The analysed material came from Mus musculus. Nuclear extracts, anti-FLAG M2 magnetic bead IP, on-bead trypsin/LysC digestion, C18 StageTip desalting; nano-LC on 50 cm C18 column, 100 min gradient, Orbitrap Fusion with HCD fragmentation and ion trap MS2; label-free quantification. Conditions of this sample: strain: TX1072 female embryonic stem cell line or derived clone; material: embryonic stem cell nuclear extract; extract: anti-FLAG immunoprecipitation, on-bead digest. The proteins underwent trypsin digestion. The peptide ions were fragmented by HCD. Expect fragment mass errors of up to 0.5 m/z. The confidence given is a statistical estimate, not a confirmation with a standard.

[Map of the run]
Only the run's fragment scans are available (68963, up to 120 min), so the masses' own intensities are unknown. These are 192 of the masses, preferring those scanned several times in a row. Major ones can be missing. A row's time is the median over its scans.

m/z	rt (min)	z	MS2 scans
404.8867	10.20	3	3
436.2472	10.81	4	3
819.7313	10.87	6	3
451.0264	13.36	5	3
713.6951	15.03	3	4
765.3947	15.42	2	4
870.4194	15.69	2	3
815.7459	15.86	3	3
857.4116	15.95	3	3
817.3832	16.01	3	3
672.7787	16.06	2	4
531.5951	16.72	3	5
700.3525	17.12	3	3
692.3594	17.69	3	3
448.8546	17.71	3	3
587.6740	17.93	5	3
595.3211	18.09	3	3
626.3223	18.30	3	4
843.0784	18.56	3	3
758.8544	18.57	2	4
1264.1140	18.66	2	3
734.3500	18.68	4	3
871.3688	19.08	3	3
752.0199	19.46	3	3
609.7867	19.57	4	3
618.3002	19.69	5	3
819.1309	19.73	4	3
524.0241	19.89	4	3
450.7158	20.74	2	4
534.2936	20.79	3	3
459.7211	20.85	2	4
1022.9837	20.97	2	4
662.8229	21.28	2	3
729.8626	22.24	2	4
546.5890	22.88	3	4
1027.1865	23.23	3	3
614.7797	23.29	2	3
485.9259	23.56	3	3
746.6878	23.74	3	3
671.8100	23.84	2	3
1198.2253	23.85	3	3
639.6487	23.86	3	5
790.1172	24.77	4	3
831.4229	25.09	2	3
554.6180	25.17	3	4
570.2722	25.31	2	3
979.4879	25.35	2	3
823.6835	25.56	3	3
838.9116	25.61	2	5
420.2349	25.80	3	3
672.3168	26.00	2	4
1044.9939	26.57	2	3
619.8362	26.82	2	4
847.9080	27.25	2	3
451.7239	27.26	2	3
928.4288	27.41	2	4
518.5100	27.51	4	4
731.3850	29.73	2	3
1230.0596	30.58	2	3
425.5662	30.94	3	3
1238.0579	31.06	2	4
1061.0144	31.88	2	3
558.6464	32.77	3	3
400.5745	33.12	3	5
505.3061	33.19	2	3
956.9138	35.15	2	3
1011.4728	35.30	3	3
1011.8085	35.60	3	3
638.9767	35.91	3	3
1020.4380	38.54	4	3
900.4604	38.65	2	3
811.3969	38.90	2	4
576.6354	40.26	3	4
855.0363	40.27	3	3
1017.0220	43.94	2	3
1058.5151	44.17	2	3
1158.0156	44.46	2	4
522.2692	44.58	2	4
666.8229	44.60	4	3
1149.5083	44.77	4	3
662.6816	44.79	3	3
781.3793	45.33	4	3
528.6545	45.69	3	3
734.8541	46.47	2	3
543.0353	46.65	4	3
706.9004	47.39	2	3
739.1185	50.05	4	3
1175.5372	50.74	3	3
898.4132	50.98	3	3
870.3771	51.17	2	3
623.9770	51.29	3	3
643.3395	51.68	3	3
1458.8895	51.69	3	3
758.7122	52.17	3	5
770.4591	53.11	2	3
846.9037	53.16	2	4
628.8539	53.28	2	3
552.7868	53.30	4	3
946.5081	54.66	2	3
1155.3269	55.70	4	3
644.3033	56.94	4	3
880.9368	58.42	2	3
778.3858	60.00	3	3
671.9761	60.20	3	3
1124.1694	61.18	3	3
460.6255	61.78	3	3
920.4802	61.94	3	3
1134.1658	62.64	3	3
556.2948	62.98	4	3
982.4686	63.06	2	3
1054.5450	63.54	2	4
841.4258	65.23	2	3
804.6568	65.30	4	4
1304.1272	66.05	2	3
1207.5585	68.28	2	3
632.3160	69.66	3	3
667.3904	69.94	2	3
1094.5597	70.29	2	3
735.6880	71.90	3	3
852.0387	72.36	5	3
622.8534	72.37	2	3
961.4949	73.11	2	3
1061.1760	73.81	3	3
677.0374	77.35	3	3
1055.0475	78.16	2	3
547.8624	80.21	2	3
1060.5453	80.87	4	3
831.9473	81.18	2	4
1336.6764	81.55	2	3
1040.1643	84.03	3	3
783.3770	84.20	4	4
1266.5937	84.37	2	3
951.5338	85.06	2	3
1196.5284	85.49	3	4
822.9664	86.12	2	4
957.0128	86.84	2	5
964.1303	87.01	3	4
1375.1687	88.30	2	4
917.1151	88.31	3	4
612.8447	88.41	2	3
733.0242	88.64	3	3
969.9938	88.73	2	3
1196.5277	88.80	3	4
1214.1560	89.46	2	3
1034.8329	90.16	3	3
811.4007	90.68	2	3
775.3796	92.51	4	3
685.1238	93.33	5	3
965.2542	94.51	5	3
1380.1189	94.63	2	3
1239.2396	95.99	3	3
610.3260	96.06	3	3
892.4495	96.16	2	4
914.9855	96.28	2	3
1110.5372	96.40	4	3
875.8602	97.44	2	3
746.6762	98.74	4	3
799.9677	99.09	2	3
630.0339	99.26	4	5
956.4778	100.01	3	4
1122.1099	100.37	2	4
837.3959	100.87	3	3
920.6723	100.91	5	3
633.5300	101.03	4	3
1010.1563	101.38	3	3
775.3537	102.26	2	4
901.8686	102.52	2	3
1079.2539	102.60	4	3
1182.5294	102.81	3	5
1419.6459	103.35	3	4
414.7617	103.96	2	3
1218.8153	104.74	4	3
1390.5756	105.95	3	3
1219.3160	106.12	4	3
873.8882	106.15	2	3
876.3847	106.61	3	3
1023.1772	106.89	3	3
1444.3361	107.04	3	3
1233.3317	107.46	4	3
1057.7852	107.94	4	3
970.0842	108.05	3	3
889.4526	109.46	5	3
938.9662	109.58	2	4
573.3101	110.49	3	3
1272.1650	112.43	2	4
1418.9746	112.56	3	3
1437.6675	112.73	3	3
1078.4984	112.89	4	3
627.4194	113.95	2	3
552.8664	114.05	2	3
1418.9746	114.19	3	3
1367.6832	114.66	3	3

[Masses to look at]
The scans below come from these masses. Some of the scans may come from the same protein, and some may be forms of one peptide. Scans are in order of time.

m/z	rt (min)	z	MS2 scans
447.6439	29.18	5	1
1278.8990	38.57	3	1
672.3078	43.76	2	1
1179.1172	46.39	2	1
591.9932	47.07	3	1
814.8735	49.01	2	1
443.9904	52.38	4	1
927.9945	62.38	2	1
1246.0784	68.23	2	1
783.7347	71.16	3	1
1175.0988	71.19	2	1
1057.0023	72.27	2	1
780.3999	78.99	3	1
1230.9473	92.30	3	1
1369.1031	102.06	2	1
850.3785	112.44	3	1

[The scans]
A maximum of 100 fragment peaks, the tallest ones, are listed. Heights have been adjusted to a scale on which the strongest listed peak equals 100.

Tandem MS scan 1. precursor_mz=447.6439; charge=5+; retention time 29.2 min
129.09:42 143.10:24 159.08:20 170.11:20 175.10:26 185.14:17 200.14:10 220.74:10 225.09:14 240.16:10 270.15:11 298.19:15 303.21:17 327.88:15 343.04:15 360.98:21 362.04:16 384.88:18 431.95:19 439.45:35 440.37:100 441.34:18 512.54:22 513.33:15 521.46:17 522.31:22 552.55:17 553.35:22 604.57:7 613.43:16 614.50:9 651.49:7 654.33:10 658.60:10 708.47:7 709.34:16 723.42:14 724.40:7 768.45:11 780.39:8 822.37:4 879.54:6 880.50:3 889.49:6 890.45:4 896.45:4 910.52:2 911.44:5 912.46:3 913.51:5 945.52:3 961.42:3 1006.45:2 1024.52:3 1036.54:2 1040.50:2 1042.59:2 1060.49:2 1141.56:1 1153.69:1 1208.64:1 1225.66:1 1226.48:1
Assigned peaks: 159.08: immonium W, 175.10: y1, 220.74: y3²⁺, 298.19: b2-NH3, 303.21: y2, 327.88: y5²⁺, 360.98: y9³⁺, 384.88: y6²⁺, 440.37: y3, 441.34: y3 isotope, 521.46: b8²⁺, 553.35: y4, 613.43: b10²⁺, 654.33: y5, 709.34: y12²⁺, 768.45: y6, 879.54: y7-NH3, 880.50: y7-NH3 isotope, 896.45: y7, 1225.66: b10
ID: WKELEMHSLALQNTLHKR (prob. 99%)

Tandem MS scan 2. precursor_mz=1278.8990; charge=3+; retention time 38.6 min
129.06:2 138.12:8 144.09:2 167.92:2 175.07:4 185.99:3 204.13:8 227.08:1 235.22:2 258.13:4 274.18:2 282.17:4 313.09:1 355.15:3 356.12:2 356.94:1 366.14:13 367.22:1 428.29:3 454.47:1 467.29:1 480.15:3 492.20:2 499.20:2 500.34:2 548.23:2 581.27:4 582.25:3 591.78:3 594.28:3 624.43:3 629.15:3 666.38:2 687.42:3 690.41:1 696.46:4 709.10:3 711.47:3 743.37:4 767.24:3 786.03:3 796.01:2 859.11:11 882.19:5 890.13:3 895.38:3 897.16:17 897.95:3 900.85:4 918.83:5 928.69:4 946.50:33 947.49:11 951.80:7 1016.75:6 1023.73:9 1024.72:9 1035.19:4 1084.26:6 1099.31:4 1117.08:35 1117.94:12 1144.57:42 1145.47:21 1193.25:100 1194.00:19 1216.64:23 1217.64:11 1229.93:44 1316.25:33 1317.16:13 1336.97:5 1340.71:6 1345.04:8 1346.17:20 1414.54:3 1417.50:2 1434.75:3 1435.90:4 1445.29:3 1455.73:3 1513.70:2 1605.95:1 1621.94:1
Assigned peaks: 258.13: b2, 355.15: b3, 366.14: y3, 367.22: y3 isotope, 895.38: b9, 946.50: y8, 947.49: y8 isotope, 1023.73: b10 or b20-NH3²⁺, 1099.31: y30³⁺, 1193.25: y33³⁺, 1216.64: y34³⁺, 1229.93: b23²⁺
ID: WAPPSPTASQSQSPGHPMSMEEHGEEDPPEEKPHL picked at isotope +1 (prob. 80%) or none of these (prob. 20%)

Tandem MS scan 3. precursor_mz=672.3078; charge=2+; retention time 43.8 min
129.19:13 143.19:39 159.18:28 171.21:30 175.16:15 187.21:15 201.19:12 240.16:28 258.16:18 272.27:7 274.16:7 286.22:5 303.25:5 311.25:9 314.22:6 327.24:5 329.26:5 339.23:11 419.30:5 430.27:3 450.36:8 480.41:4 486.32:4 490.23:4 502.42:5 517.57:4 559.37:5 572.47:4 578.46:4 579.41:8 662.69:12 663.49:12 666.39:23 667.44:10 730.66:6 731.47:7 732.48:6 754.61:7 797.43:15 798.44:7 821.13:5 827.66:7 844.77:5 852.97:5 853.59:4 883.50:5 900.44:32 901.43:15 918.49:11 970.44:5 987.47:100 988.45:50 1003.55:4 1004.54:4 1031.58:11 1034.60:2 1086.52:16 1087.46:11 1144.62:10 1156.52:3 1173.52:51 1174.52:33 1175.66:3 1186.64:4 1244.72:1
Assigned peaks: 143.19: a2, 171.21: b2, 175.16: y1, 240.16: b3-H2O, 258.16: b3, 286.22: y2-NH3, 303.25: y2, 329.26: a4, 339.23: b4-H2O, 450.36: y3, 579.41: y4, 666.39: y5, 667.44: y5 isotope, 797.43: y6, 798.44: y6 isotope, 883.50: y7-NH3, 900.44: y7, 901.43: y7 isotope, 970.44: y8-NH3, 987.47: y8, 988.45: y8 isotope, 1086.52: y9, 1087.46: y9 isotope, 1156.52: y10-NH3, 1173.52: y10, 1174.52: y10 isotope
ID: AVSVSCMSEFQR (prob. 99%)

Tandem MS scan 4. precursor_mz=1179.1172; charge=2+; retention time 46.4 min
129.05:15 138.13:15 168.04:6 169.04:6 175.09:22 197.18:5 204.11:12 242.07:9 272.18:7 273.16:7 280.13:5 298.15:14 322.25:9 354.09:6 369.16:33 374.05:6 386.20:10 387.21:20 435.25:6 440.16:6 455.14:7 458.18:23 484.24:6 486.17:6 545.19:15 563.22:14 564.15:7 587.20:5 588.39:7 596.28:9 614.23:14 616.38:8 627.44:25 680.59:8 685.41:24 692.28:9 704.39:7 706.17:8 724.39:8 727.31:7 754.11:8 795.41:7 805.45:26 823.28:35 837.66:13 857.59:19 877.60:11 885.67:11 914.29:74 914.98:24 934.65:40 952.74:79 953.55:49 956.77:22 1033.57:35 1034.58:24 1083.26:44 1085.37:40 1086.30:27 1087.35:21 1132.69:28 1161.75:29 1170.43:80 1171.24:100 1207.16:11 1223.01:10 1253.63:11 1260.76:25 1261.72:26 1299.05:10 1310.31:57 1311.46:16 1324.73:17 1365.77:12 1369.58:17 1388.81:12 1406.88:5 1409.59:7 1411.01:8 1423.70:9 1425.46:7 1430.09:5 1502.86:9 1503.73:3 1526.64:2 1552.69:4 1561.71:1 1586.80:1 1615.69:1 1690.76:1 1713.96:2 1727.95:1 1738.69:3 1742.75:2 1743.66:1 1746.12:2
Assigned peaks: 175.09: y1, 242.07: b2, 322.25: y2, 435.25: y3, 588.39: b6, 627.44: b7-H2O, 724.39: b8-H2O, 805.45: y6, 885.67: y15²⁺, 914.29: y16²⁺, 934.65: y7, 1033.57: y8, 1034.58: y8 isotope, 1083.26: b20-H2O²⁺, 1132.69: y9, 1170.43: parent-H2O²⁺, 1260.76: y10, 1324.73: b13, 1388.81: y11, 1406.88: b14-NH3, 1423.70: b14, 1502.86: y12, 1503.73: y12 isotope
ID: LQSSDGGPLNKQVVENQQLFR (prob. 99%)

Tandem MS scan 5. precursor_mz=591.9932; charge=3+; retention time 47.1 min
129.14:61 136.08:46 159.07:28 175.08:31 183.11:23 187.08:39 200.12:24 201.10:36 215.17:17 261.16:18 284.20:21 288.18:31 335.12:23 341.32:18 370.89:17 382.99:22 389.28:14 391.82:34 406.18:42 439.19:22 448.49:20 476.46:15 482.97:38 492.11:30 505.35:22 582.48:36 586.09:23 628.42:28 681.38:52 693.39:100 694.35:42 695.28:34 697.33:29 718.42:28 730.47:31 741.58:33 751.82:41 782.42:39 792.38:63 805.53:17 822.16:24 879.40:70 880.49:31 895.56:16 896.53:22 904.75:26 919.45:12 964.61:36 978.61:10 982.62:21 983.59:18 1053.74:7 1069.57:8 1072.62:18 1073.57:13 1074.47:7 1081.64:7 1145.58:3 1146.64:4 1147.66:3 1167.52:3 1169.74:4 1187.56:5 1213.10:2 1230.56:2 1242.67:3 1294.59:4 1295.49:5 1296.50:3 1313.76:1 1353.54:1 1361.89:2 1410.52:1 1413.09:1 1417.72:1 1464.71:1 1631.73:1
Assigned peaks: 159.07: b2, 175.08: y1, 261.16: y2-NH3, 335.12: y3, 341.32: b7²⁺, 391.82: b8²⁺, 406.18: y4, 439.19: b9-H2O²⁺, 448.49: b9²⁺, 482.97: b10-H2O²⁺, 492.11: b10²⁺, 505.35: y5, 586.09: parent-H2O³⁺, 681.38: b7, 693.39: y7, 694.35: y7 isotope, 730.47: y15²⁺, 782.42: b8, 792.38: y8, 879.40: y9, 880.49: y9 isotope, 895.56: b9, 982.62: b10, 1081.64: b11
ID: ASRVPAVTLSVTSVAGCR (prob. 99%)

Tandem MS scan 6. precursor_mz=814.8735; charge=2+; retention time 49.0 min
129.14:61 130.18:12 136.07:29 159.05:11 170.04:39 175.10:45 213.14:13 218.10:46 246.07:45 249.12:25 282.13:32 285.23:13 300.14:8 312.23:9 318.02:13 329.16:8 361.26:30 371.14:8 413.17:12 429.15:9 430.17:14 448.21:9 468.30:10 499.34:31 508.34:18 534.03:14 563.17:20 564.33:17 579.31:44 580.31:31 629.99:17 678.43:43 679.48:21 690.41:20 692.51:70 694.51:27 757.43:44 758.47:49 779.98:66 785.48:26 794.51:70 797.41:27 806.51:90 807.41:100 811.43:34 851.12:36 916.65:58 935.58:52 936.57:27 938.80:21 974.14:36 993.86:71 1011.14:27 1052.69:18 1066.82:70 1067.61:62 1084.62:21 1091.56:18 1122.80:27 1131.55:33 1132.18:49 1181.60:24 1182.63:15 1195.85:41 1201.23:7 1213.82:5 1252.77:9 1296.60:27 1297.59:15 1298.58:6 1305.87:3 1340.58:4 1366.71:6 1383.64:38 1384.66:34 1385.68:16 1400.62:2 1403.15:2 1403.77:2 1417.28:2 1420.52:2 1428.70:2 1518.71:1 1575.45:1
Assigned peaks: 175.10: y1, 218.10: a2, 246.07: b2, 361.26: y3, 430.17: b4-H2O, 448.21: b4, 468.30: y8²⁺, 508.34: y4, 534.03: y9²⁺, 563.17: b5, 579.31: y5, 678.43: y6, 679.48: y6 isotope, 692.51: y12²⁺, 807.41: y7, 935.58: y8, 936.57: y8 isotope, 1181.60: y10, 1182.63: y10 isotope, 1296.60: y11, 1297.59: y11 isotope, 1366.71: y12-NH3, 1383.64: y12, 1384.66: y12 isotope
ID: NMSDDMKEVAFSVR (prob. 99%)

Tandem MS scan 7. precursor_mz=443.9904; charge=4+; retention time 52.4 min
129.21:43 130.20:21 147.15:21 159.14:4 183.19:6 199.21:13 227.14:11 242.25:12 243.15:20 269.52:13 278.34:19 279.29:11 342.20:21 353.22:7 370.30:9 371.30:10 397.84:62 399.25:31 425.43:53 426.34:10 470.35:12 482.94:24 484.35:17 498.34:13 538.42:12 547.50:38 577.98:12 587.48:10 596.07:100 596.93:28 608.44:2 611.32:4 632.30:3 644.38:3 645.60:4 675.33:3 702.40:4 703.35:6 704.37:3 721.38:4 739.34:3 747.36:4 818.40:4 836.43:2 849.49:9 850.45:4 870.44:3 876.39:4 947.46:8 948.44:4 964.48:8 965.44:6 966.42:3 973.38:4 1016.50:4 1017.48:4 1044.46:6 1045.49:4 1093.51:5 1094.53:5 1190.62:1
Assigned peaks: 129.21: y1-H2O, 147.15: y1, 242.25: b2, 243.15: b4²⁺, 397.84: y10³⁺, 425.43: y7²⁺, 482.94: y8²⁺, 484.35: b4, 538.42: y9-H2O²⁺, 547.50: y9²⁺, 596.07: y10²⁺, 645.60: y11²⁺, 849.49: y7, 850.45: y7 isotope, 947.46: y8-NH3, 948.44: y8-NH3 isotope, 964.48: y8, 1093.51: y9, 1190.62: y10
ID: IKLEVPEDLRQMCAK (prob. 98%)

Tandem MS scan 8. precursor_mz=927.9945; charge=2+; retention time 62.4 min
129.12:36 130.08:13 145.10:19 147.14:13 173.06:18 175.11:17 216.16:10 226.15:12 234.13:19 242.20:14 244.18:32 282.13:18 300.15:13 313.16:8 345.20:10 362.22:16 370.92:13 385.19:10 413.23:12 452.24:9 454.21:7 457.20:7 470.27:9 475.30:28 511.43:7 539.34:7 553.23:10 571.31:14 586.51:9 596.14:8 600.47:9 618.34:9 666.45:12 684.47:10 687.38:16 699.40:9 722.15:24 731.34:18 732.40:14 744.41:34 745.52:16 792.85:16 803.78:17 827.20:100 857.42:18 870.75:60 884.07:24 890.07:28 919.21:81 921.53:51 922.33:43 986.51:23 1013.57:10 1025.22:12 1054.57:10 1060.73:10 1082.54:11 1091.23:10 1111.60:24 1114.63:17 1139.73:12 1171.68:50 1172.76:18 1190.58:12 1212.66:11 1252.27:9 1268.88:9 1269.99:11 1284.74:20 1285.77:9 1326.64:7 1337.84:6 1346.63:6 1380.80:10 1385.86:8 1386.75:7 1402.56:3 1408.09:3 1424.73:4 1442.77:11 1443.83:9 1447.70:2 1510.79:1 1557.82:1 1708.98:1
Assigned peaks: 129.12: y1-H2O, 147.14: y1, 175.11: a2, 216.16: y2-H2O, 234.13: y2, 282.13: b3-H2O, 300.15: b3, 345.20: y3-NH3, 362.22: y3, 385.19: a4, 413.23: b4, 452.24: b5-H2O, 457.20: y4-H2O, 470.27: b5, 475.30: y4, 553.23: b6-H2O, 571.31: b6, 586.51: y11²⁺, 666.45: b7-H2O, 684.47: b7 or y13-H2O²⁺, 687.38: y6, 722.15: y14²⁺, 744.41: y7, 745.52: y7 isotope, 827.20: y16²⁺, 857.42: y8, 870.75: y17²⁺, 919.21: parent-H2O²⁺, 986.51: y9, 1111.60: b11, 1114.63: y10, 1171.68: y11, 1172.76: y11 isotope, 1284.74: y12, 1285.77: y12 isotope, 1380.80: b14, 1385.86: y13, 1386.75: y13 isotope, 1424.73: y14-H2O, 1442.77: y14, 1443.83: y14 isotope, 1708.98: b17
ID: DSPIGTLGKELGPDLQSK (prob. 99%)

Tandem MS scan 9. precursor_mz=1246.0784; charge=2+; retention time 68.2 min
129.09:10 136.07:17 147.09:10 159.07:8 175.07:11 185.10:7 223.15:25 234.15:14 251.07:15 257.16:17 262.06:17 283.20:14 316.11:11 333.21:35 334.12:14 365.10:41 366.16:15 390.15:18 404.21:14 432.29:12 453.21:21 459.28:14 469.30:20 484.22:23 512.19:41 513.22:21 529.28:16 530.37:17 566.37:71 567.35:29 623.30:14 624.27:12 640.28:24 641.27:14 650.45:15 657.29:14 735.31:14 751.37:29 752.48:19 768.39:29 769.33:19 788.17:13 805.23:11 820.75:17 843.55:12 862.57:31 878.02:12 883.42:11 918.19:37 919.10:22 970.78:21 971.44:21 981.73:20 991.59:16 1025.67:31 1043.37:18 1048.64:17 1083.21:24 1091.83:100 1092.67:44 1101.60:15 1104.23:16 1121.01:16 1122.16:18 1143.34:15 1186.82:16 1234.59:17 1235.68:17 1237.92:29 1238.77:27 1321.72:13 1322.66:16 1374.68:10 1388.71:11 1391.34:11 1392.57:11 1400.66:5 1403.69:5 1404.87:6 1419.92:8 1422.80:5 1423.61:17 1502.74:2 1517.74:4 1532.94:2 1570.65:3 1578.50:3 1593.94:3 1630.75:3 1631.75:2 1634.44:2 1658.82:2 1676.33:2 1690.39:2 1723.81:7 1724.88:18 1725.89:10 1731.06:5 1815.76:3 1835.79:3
Assigned peaks: 129.09: y1-H2O, 136.07: immonium Y, 147.09: y1, 159.07: immonium W, 223.15: a2, 251.07: b2, 316.11: y2-NH3, 333.21: y2, 365.10: b3, 366.16: b3 isotope, 432.29: y3, 484.22: a4, 512.19: b4, 623.30: b5-NH3, 640.28: b5, 735.31: y6, 751.37: b6-NH3, 768.39: b6, 769.33: b6 isotope, 862.57: y16²⁺, 1121.01: y20²⁺, 1234.59: y11, 1321.72: y12, 1404.87: y13-H2O, 1422.80: y13, 1723.81: y16
ID: SYNFQQPGFTSGTGHFTAMVWK (prob. 99%)

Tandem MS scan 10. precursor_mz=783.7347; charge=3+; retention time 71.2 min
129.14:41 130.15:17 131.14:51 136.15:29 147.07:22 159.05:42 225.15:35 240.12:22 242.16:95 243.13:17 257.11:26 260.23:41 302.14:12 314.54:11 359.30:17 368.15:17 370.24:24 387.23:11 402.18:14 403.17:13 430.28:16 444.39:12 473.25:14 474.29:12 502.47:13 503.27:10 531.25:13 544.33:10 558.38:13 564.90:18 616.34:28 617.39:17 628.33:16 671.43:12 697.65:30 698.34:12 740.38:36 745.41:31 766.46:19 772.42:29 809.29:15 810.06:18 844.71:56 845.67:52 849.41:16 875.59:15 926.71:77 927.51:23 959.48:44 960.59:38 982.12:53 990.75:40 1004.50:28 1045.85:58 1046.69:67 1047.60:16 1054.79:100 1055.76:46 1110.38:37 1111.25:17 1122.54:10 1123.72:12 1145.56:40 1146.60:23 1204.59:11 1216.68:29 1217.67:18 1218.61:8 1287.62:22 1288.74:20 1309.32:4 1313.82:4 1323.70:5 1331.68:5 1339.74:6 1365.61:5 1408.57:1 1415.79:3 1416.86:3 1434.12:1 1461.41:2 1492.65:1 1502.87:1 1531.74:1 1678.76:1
Assigned peaks: 129.14: y1-H2O, 136.15: immonium Y, 147.07: y1, 159.05: immonium W, 225.15: b2-NH3, 242.16: b2, 260.23: y2, 359.30: y3, 370.24: b3, 430.28: y4, 558.38: b10-H2O²⁺, 616.34: y5, 745.41: y6, 809.29: y14²⁺, 844.71: y15²⁺ or y7, 926.71: y16²⁺, 959.48: y8, 990.75: y17²⁺, 1045.85: b18²⁺, 1054.79: y18²⁺, 1145.56: y9, 1146.60: y9 isotope, 1204.59: b11, 1216.68: y10, 1217.67: y10 isotope, 1287.62: y11, 1288.74: y11 isotope, 1415.79: y12, 1416.86: y12 isotope
ID: LQQQYASDKAAWDVEWAVLK (prob. 99%)

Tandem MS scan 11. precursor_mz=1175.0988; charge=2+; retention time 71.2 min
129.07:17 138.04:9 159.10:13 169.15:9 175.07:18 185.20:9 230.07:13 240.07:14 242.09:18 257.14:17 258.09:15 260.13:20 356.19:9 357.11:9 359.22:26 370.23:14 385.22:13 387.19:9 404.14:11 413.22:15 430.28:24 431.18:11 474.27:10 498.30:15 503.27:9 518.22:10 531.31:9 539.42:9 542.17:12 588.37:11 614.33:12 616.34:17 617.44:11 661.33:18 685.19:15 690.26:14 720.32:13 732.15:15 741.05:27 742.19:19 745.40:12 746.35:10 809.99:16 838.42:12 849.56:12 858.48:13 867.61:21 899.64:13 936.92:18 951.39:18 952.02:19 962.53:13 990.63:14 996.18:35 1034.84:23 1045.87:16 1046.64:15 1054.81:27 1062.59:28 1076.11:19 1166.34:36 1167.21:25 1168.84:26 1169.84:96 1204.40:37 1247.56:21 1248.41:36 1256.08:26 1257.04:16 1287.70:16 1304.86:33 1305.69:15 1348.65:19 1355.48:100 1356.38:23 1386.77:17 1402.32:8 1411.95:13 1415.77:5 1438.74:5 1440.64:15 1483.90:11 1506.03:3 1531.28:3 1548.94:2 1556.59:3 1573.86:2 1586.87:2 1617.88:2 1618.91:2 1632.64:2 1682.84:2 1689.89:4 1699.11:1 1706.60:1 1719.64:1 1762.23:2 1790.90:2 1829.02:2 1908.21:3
Same neutral mass as scan 10, in a different charge state and at about the same time. Shared peaks include that scan's y2, y3, y4, y5, y6, y11, y12 and y17²⁺.
Assigned peaks: 129.07: y1-H2O, 159.10: immonium W, 242.09: b2, 260.13: y2, 359.22: y3, 370.23: b3, 413.22: y4-NH3, 430.28: y4, 498.30: b4, 616.34: y5, 661.33: b5, 745.40: y6, 867.61: b15²⁺, 990.63: y17²⁺, 996.18: b17²⁺, 1062.59: b9, 1166.34: parent-H2O²⁺, 1204.40: b11, 1287.70: y11, 1415.77: y12, 1617.88: y14, 1618.91: y14 isotope
ID: LQQQYASDKAAWDVEWAVLK (prob. 99%)

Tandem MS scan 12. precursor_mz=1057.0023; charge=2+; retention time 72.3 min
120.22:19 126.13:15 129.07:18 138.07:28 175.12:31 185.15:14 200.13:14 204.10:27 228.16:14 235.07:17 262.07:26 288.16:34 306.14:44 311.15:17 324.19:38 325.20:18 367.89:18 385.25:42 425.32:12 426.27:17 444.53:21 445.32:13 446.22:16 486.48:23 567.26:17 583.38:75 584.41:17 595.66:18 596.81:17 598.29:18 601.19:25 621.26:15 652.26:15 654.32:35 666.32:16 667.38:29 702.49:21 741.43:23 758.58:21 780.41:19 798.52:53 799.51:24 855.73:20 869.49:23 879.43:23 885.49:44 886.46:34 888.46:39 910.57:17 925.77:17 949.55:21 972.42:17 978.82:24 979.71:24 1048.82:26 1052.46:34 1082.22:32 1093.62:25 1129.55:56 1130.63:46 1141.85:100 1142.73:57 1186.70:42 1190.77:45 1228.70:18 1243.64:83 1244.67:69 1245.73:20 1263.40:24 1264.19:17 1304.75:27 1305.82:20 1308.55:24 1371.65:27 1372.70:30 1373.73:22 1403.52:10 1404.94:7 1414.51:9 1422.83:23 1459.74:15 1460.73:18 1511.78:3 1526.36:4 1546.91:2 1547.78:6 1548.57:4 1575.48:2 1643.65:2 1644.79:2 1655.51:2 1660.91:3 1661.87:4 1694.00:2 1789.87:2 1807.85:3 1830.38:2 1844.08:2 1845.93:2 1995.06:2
Assigned peaks: 120.22: immonium F, 175.12: y1, 288.16: y2 or b3-H2O, 306.14: b3, 385.25: y3, 425.32: a4, 486.48: y4, 567.26: b5, 583.38: y5, 584.41: y5 isotope, 654.32: b6 or y6, 741.43: y7, 780.41: y8-H2O, 798.52: y8, 799.51: y8 isotope, 885.49: y9, 1129.55: y11, 1130.63: y11 isotope, 1186.70: y12, 1243.64: y13, 1244.67: y13 isotope, 1372.70: y14, 1373.73: y14 isotope, 1459.74: y15, 1660.91: y17, 1661.87: y17 isotope, 1789.87: y18-H2O
ID: ASFFNSSEGGPFSGSAPTPLR (prob. 99%)

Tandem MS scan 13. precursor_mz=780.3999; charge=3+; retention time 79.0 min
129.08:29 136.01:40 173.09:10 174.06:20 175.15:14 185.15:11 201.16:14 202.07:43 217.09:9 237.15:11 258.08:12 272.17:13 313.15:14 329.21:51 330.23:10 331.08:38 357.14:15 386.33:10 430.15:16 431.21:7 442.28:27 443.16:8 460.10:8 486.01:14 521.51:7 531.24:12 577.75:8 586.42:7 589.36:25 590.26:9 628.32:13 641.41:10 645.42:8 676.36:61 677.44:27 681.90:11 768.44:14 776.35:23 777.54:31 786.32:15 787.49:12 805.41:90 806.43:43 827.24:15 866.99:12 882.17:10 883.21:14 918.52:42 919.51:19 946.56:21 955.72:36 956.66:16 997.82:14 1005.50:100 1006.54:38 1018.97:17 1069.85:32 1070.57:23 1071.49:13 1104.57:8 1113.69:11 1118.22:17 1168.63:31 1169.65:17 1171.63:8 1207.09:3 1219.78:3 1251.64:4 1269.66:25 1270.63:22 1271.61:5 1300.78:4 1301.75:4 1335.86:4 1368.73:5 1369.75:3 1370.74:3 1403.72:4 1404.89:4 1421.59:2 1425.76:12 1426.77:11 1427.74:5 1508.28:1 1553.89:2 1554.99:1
Assigned peaks: 136.01: immonium Y, 174.06: a2, 175.15: y1, 185.15: b2-NH3, 202.07: b2, 272.17: y2, 313.15: b3-H2O, 329.21: y3, 331.08: b3, 430.15: b4, 442.28: y4, 443.16: y4 isotope, 531.24: a5, 586.42: b11²⁺, 589.36: y5, 590.26: y5 isotope, 676.36: y6, 677.44: y6 isotope, 777.54: y14²⁺, 786.32: b7, 805.41: y7, 806.43: y7 isotope, 827.24: y15²⁺, 866.99: b16-H2O²⁺, 882.17: y16-H2O²⁺, 918.52: y8, 919.51: y8 isotope, 946.56: y17-H2O²⁺, 955.72: y17²⁺, 1005.50: y9, 1006.54: y9 isotope, 1069.85: y19²⁺, 1070.57: b10, 1071.49: b10 isotope, 1168.63: y10, 1169.65: y10 isotope, 1171.63: b11, 1251.64: y11-H2O, 1269.66: y11, 1270.63: y11 isotope, 1368.73: y12, 1369.75: y12 isotope, 1403.72: b13-H2O, 1404.89: b13-H2O isotope, 1421.59: b13, 1425.76: y13, 1426.77: y13 isotope, 1553.89: y14, 1554.99: y14 isotope
ID: NSEVEQVKGVTYSLESFLGPR (prob. 99%)

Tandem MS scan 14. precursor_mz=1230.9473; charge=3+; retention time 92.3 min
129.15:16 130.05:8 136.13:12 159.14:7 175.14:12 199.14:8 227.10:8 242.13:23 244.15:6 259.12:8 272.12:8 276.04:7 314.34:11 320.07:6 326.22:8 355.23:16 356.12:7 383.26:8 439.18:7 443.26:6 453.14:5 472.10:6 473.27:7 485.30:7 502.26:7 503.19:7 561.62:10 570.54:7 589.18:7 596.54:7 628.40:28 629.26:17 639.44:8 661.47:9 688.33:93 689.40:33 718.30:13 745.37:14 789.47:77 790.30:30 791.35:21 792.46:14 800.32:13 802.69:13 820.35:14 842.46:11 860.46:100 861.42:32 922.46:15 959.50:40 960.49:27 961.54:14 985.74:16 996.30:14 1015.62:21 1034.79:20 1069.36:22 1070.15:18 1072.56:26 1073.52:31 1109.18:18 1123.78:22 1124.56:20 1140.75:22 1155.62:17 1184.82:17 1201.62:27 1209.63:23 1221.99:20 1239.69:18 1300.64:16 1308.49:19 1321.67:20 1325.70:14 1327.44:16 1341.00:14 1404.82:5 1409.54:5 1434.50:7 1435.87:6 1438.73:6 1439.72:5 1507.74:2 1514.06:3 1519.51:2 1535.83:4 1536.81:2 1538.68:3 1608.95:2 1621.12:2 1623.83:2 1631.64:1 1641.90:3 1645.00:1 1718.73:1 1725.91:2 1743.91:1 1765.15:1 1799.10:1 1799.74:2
Assigned peaks: 136.13: immonium Y, 175.14: y1, 242.13: b2, 244.15: y2-H2O, 355.23: b3, 661.47: b11²⁺, 688.33: y6, 689.40: y6 isotope, 789.47: y7, 790.30: y7 isotope, 842.46: y8-H2O, 860.46: y8, 861.42: y8 isotope, 959.50: y9, 960.49: y9 isotope, 1034.79: y19²⁺, 1072.56: y10, 1201.62: y11, 1300.64: b23-H2O²⁺, 1321.67: b11, 1507.74: a13, 1535.83: b13, 1536.81: b13 isotope, 1538.68: y14
ID: IQLKPEQFSSYLTSPEVGFSSYELVATPNNTSR picked at isotope +1 (prob. 45%) or IQLKPEQ[Deamidated]FSSYLTSPEVGFSSYELVATPNNTSR (prob. 30%) or none of these (prob. 25%)
The 1 Da shift has two readings: isotope or deamidation.

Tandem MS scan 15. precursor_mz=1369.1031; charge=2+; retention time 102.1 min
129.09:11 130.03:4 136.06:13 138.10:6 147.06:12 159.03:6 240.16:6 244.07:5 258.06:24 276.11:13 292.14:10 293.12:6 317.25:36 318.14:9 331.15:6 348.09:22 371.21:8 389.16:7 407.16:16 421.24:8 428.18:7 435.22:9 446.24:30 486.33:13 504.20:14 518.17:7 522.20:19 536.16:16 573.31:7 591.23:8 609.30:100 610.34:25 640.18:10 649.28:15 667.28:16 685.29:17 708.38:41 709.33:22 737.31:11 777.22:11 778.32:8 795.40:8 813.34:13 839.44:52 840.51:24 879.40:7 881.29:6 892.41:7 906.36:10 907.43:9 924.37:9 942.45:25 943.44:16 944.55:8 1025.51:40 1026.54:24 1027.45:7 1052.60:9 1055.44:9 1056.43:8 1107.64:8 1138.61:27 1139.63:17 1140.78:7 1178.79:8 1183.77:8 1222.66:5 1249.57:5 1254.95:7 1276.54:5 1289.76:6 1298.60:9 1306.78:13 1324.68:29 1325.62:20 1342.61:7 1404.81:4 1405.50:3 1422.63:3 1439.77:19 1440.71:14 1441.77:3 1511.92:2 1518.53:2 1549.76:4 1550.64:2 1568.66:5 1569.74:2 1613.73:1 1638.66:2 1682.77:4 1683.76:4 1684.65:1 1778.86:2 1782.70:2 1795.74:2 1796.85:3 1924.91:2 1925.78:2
Assigned peaks: 129.09: y1-H2O, 136.06: immonium Y, 147.06: a2 or y1, 159.03: immonium W, 258.06: b3-H2O, 276.11: b3, 317.25: y3, 389.16: b4-H2O, 407.16: b4, 428.18: y4-H2O, 446.24: y4, 504.20: b5-H2O, 522.20: b5, 591.23: y5-H2O, 609.30: y5, 610.34: y5 isotope, 667.28: b6-H2O, 685.29: b6, 708.38: y6, 709.33: y6 isotope, 795.40: b7-H2O, 813.34: b7, 839.44: y7, 840.51: y7 isotope, 924.37: b8-H2O, 942.45: b8, 943.44: b8 isotope, 1025.51: y8, 1026.54: y8 isotope, 1055.44: b9, 1056.43: b9 isotope, 1138.61: y9, 1139.63: y9 isotope, 1222.66: y20-H2O²⁺, 1249.57: y10-H2O, 1298.60: b11, 1324.68: y11, 1422.63: y12-NH3, 1439.77: y12, 1440.71: y12 isotope, 1568.66: y13, 1569.74: y13 isotope, 1682.77: y14, 1683.76: y14 isotope, 1778.86: y15-NH3, 1795.74: y15, 1796.85: y15 isotope, 1924.91: y16, 1925.78: y16 isotope
ID: SSTMDYQELNEDGELWMVYEGLK (prob. 99%)

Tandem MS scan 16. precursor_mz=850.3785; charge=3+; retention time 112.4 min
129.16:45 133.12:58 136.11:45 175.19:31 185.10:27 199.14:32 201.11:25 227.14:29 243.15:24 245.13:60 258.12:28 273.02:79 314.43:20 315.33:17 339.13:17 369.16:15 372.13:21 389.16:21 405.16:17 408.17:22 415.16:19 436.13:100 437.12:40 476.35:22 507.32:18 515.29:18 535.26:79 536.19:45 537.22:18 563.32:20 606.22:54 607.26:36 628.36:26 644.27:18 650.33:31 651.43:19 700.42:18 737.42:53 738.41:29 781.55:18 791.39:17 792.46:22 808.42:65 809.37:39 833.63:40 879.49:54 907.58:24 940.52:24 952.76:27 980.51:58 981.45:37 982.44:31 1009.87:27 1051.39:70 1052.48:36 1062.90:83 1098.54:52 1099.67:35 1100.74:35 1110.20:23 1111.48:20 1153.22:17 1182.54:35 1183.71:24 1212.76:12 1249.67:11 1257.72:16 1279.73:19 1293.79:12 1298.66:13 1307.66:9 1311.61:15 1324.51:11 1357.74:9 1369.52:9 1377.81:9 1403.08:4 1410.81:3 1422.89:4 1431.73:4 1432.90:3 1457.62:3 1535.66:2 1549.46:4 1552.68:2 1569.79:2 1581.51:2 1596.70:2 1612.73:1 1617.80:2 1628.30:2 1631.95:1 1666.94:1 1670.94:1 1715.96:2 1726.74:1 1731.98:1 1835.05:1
Assigned peaks: nothing assigned
ID: no reliable match

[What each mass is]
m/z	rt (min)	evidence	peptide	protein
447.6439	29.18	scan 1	WKELEMHSLALQNTLHKR	Mtcl1
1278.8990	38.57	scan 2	WAPPSPTASQSQSPGHPMSMEEHGEEDPPEEKPHL picked at isotope +1 (uncertain)	Mtcl1, if the peptide is right
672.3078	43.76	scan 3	AVSVSCMSEFQR	Mtcl1
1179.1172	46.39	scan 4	LQSSDGGPLNKQVVENQQLFR	Mtcl1
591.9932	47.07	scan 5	ASRVPAVTLSVTSVAGCR	Mtcl1
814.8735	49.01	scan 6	NMSDDMKEVAFSVR	Mtcl1
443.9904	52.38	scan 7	IKLEVPEDLRQMCAK	Fmr1
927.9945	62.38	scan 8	DSPIGTLGKELGPDLQSK	Mtcl1
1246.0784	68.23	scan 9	SYNFQQPGFTSGTGHFTAMVWK	Glipr2
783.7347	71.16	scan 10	LQQQYASDKAAWDVEWAVLK	Mtcl1
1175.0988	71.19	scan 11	LQQQYASDKAAWDVEWAVLK	Mtcl1
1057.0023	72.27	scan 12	ASFFNSSEGGPFSGSAPTPLR	Ahdc1
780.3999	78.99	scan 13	NSEVEQVKGVTYSLESFLGPR	Pisd
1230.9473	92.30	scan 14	IQLKPEQFSSYLTSPEVGFSSYELVATPNNTSR picked at isotope +1 (only a guess)	Mepce, if the peptide is right
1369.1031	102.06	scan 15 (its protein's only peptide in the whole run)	SSTMDYQELNEDGELWMVYEGLK	Myo5a (rests on one peptide)
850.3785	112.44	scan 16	not assigned	-

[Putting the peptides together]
- Scans 1, 3, 4, 5, 6, 8, 10 and 11: 7 peptides of Microtubule cross-linking factor 1 (Mtcl1, Q3UHU5). These scans cover residues 177-194, 912-929, 991-1008, 1112-1132, 1155-1174, 1369-1380 and 1592-1605 of its 1945 residues. Scan 2 may belong here too.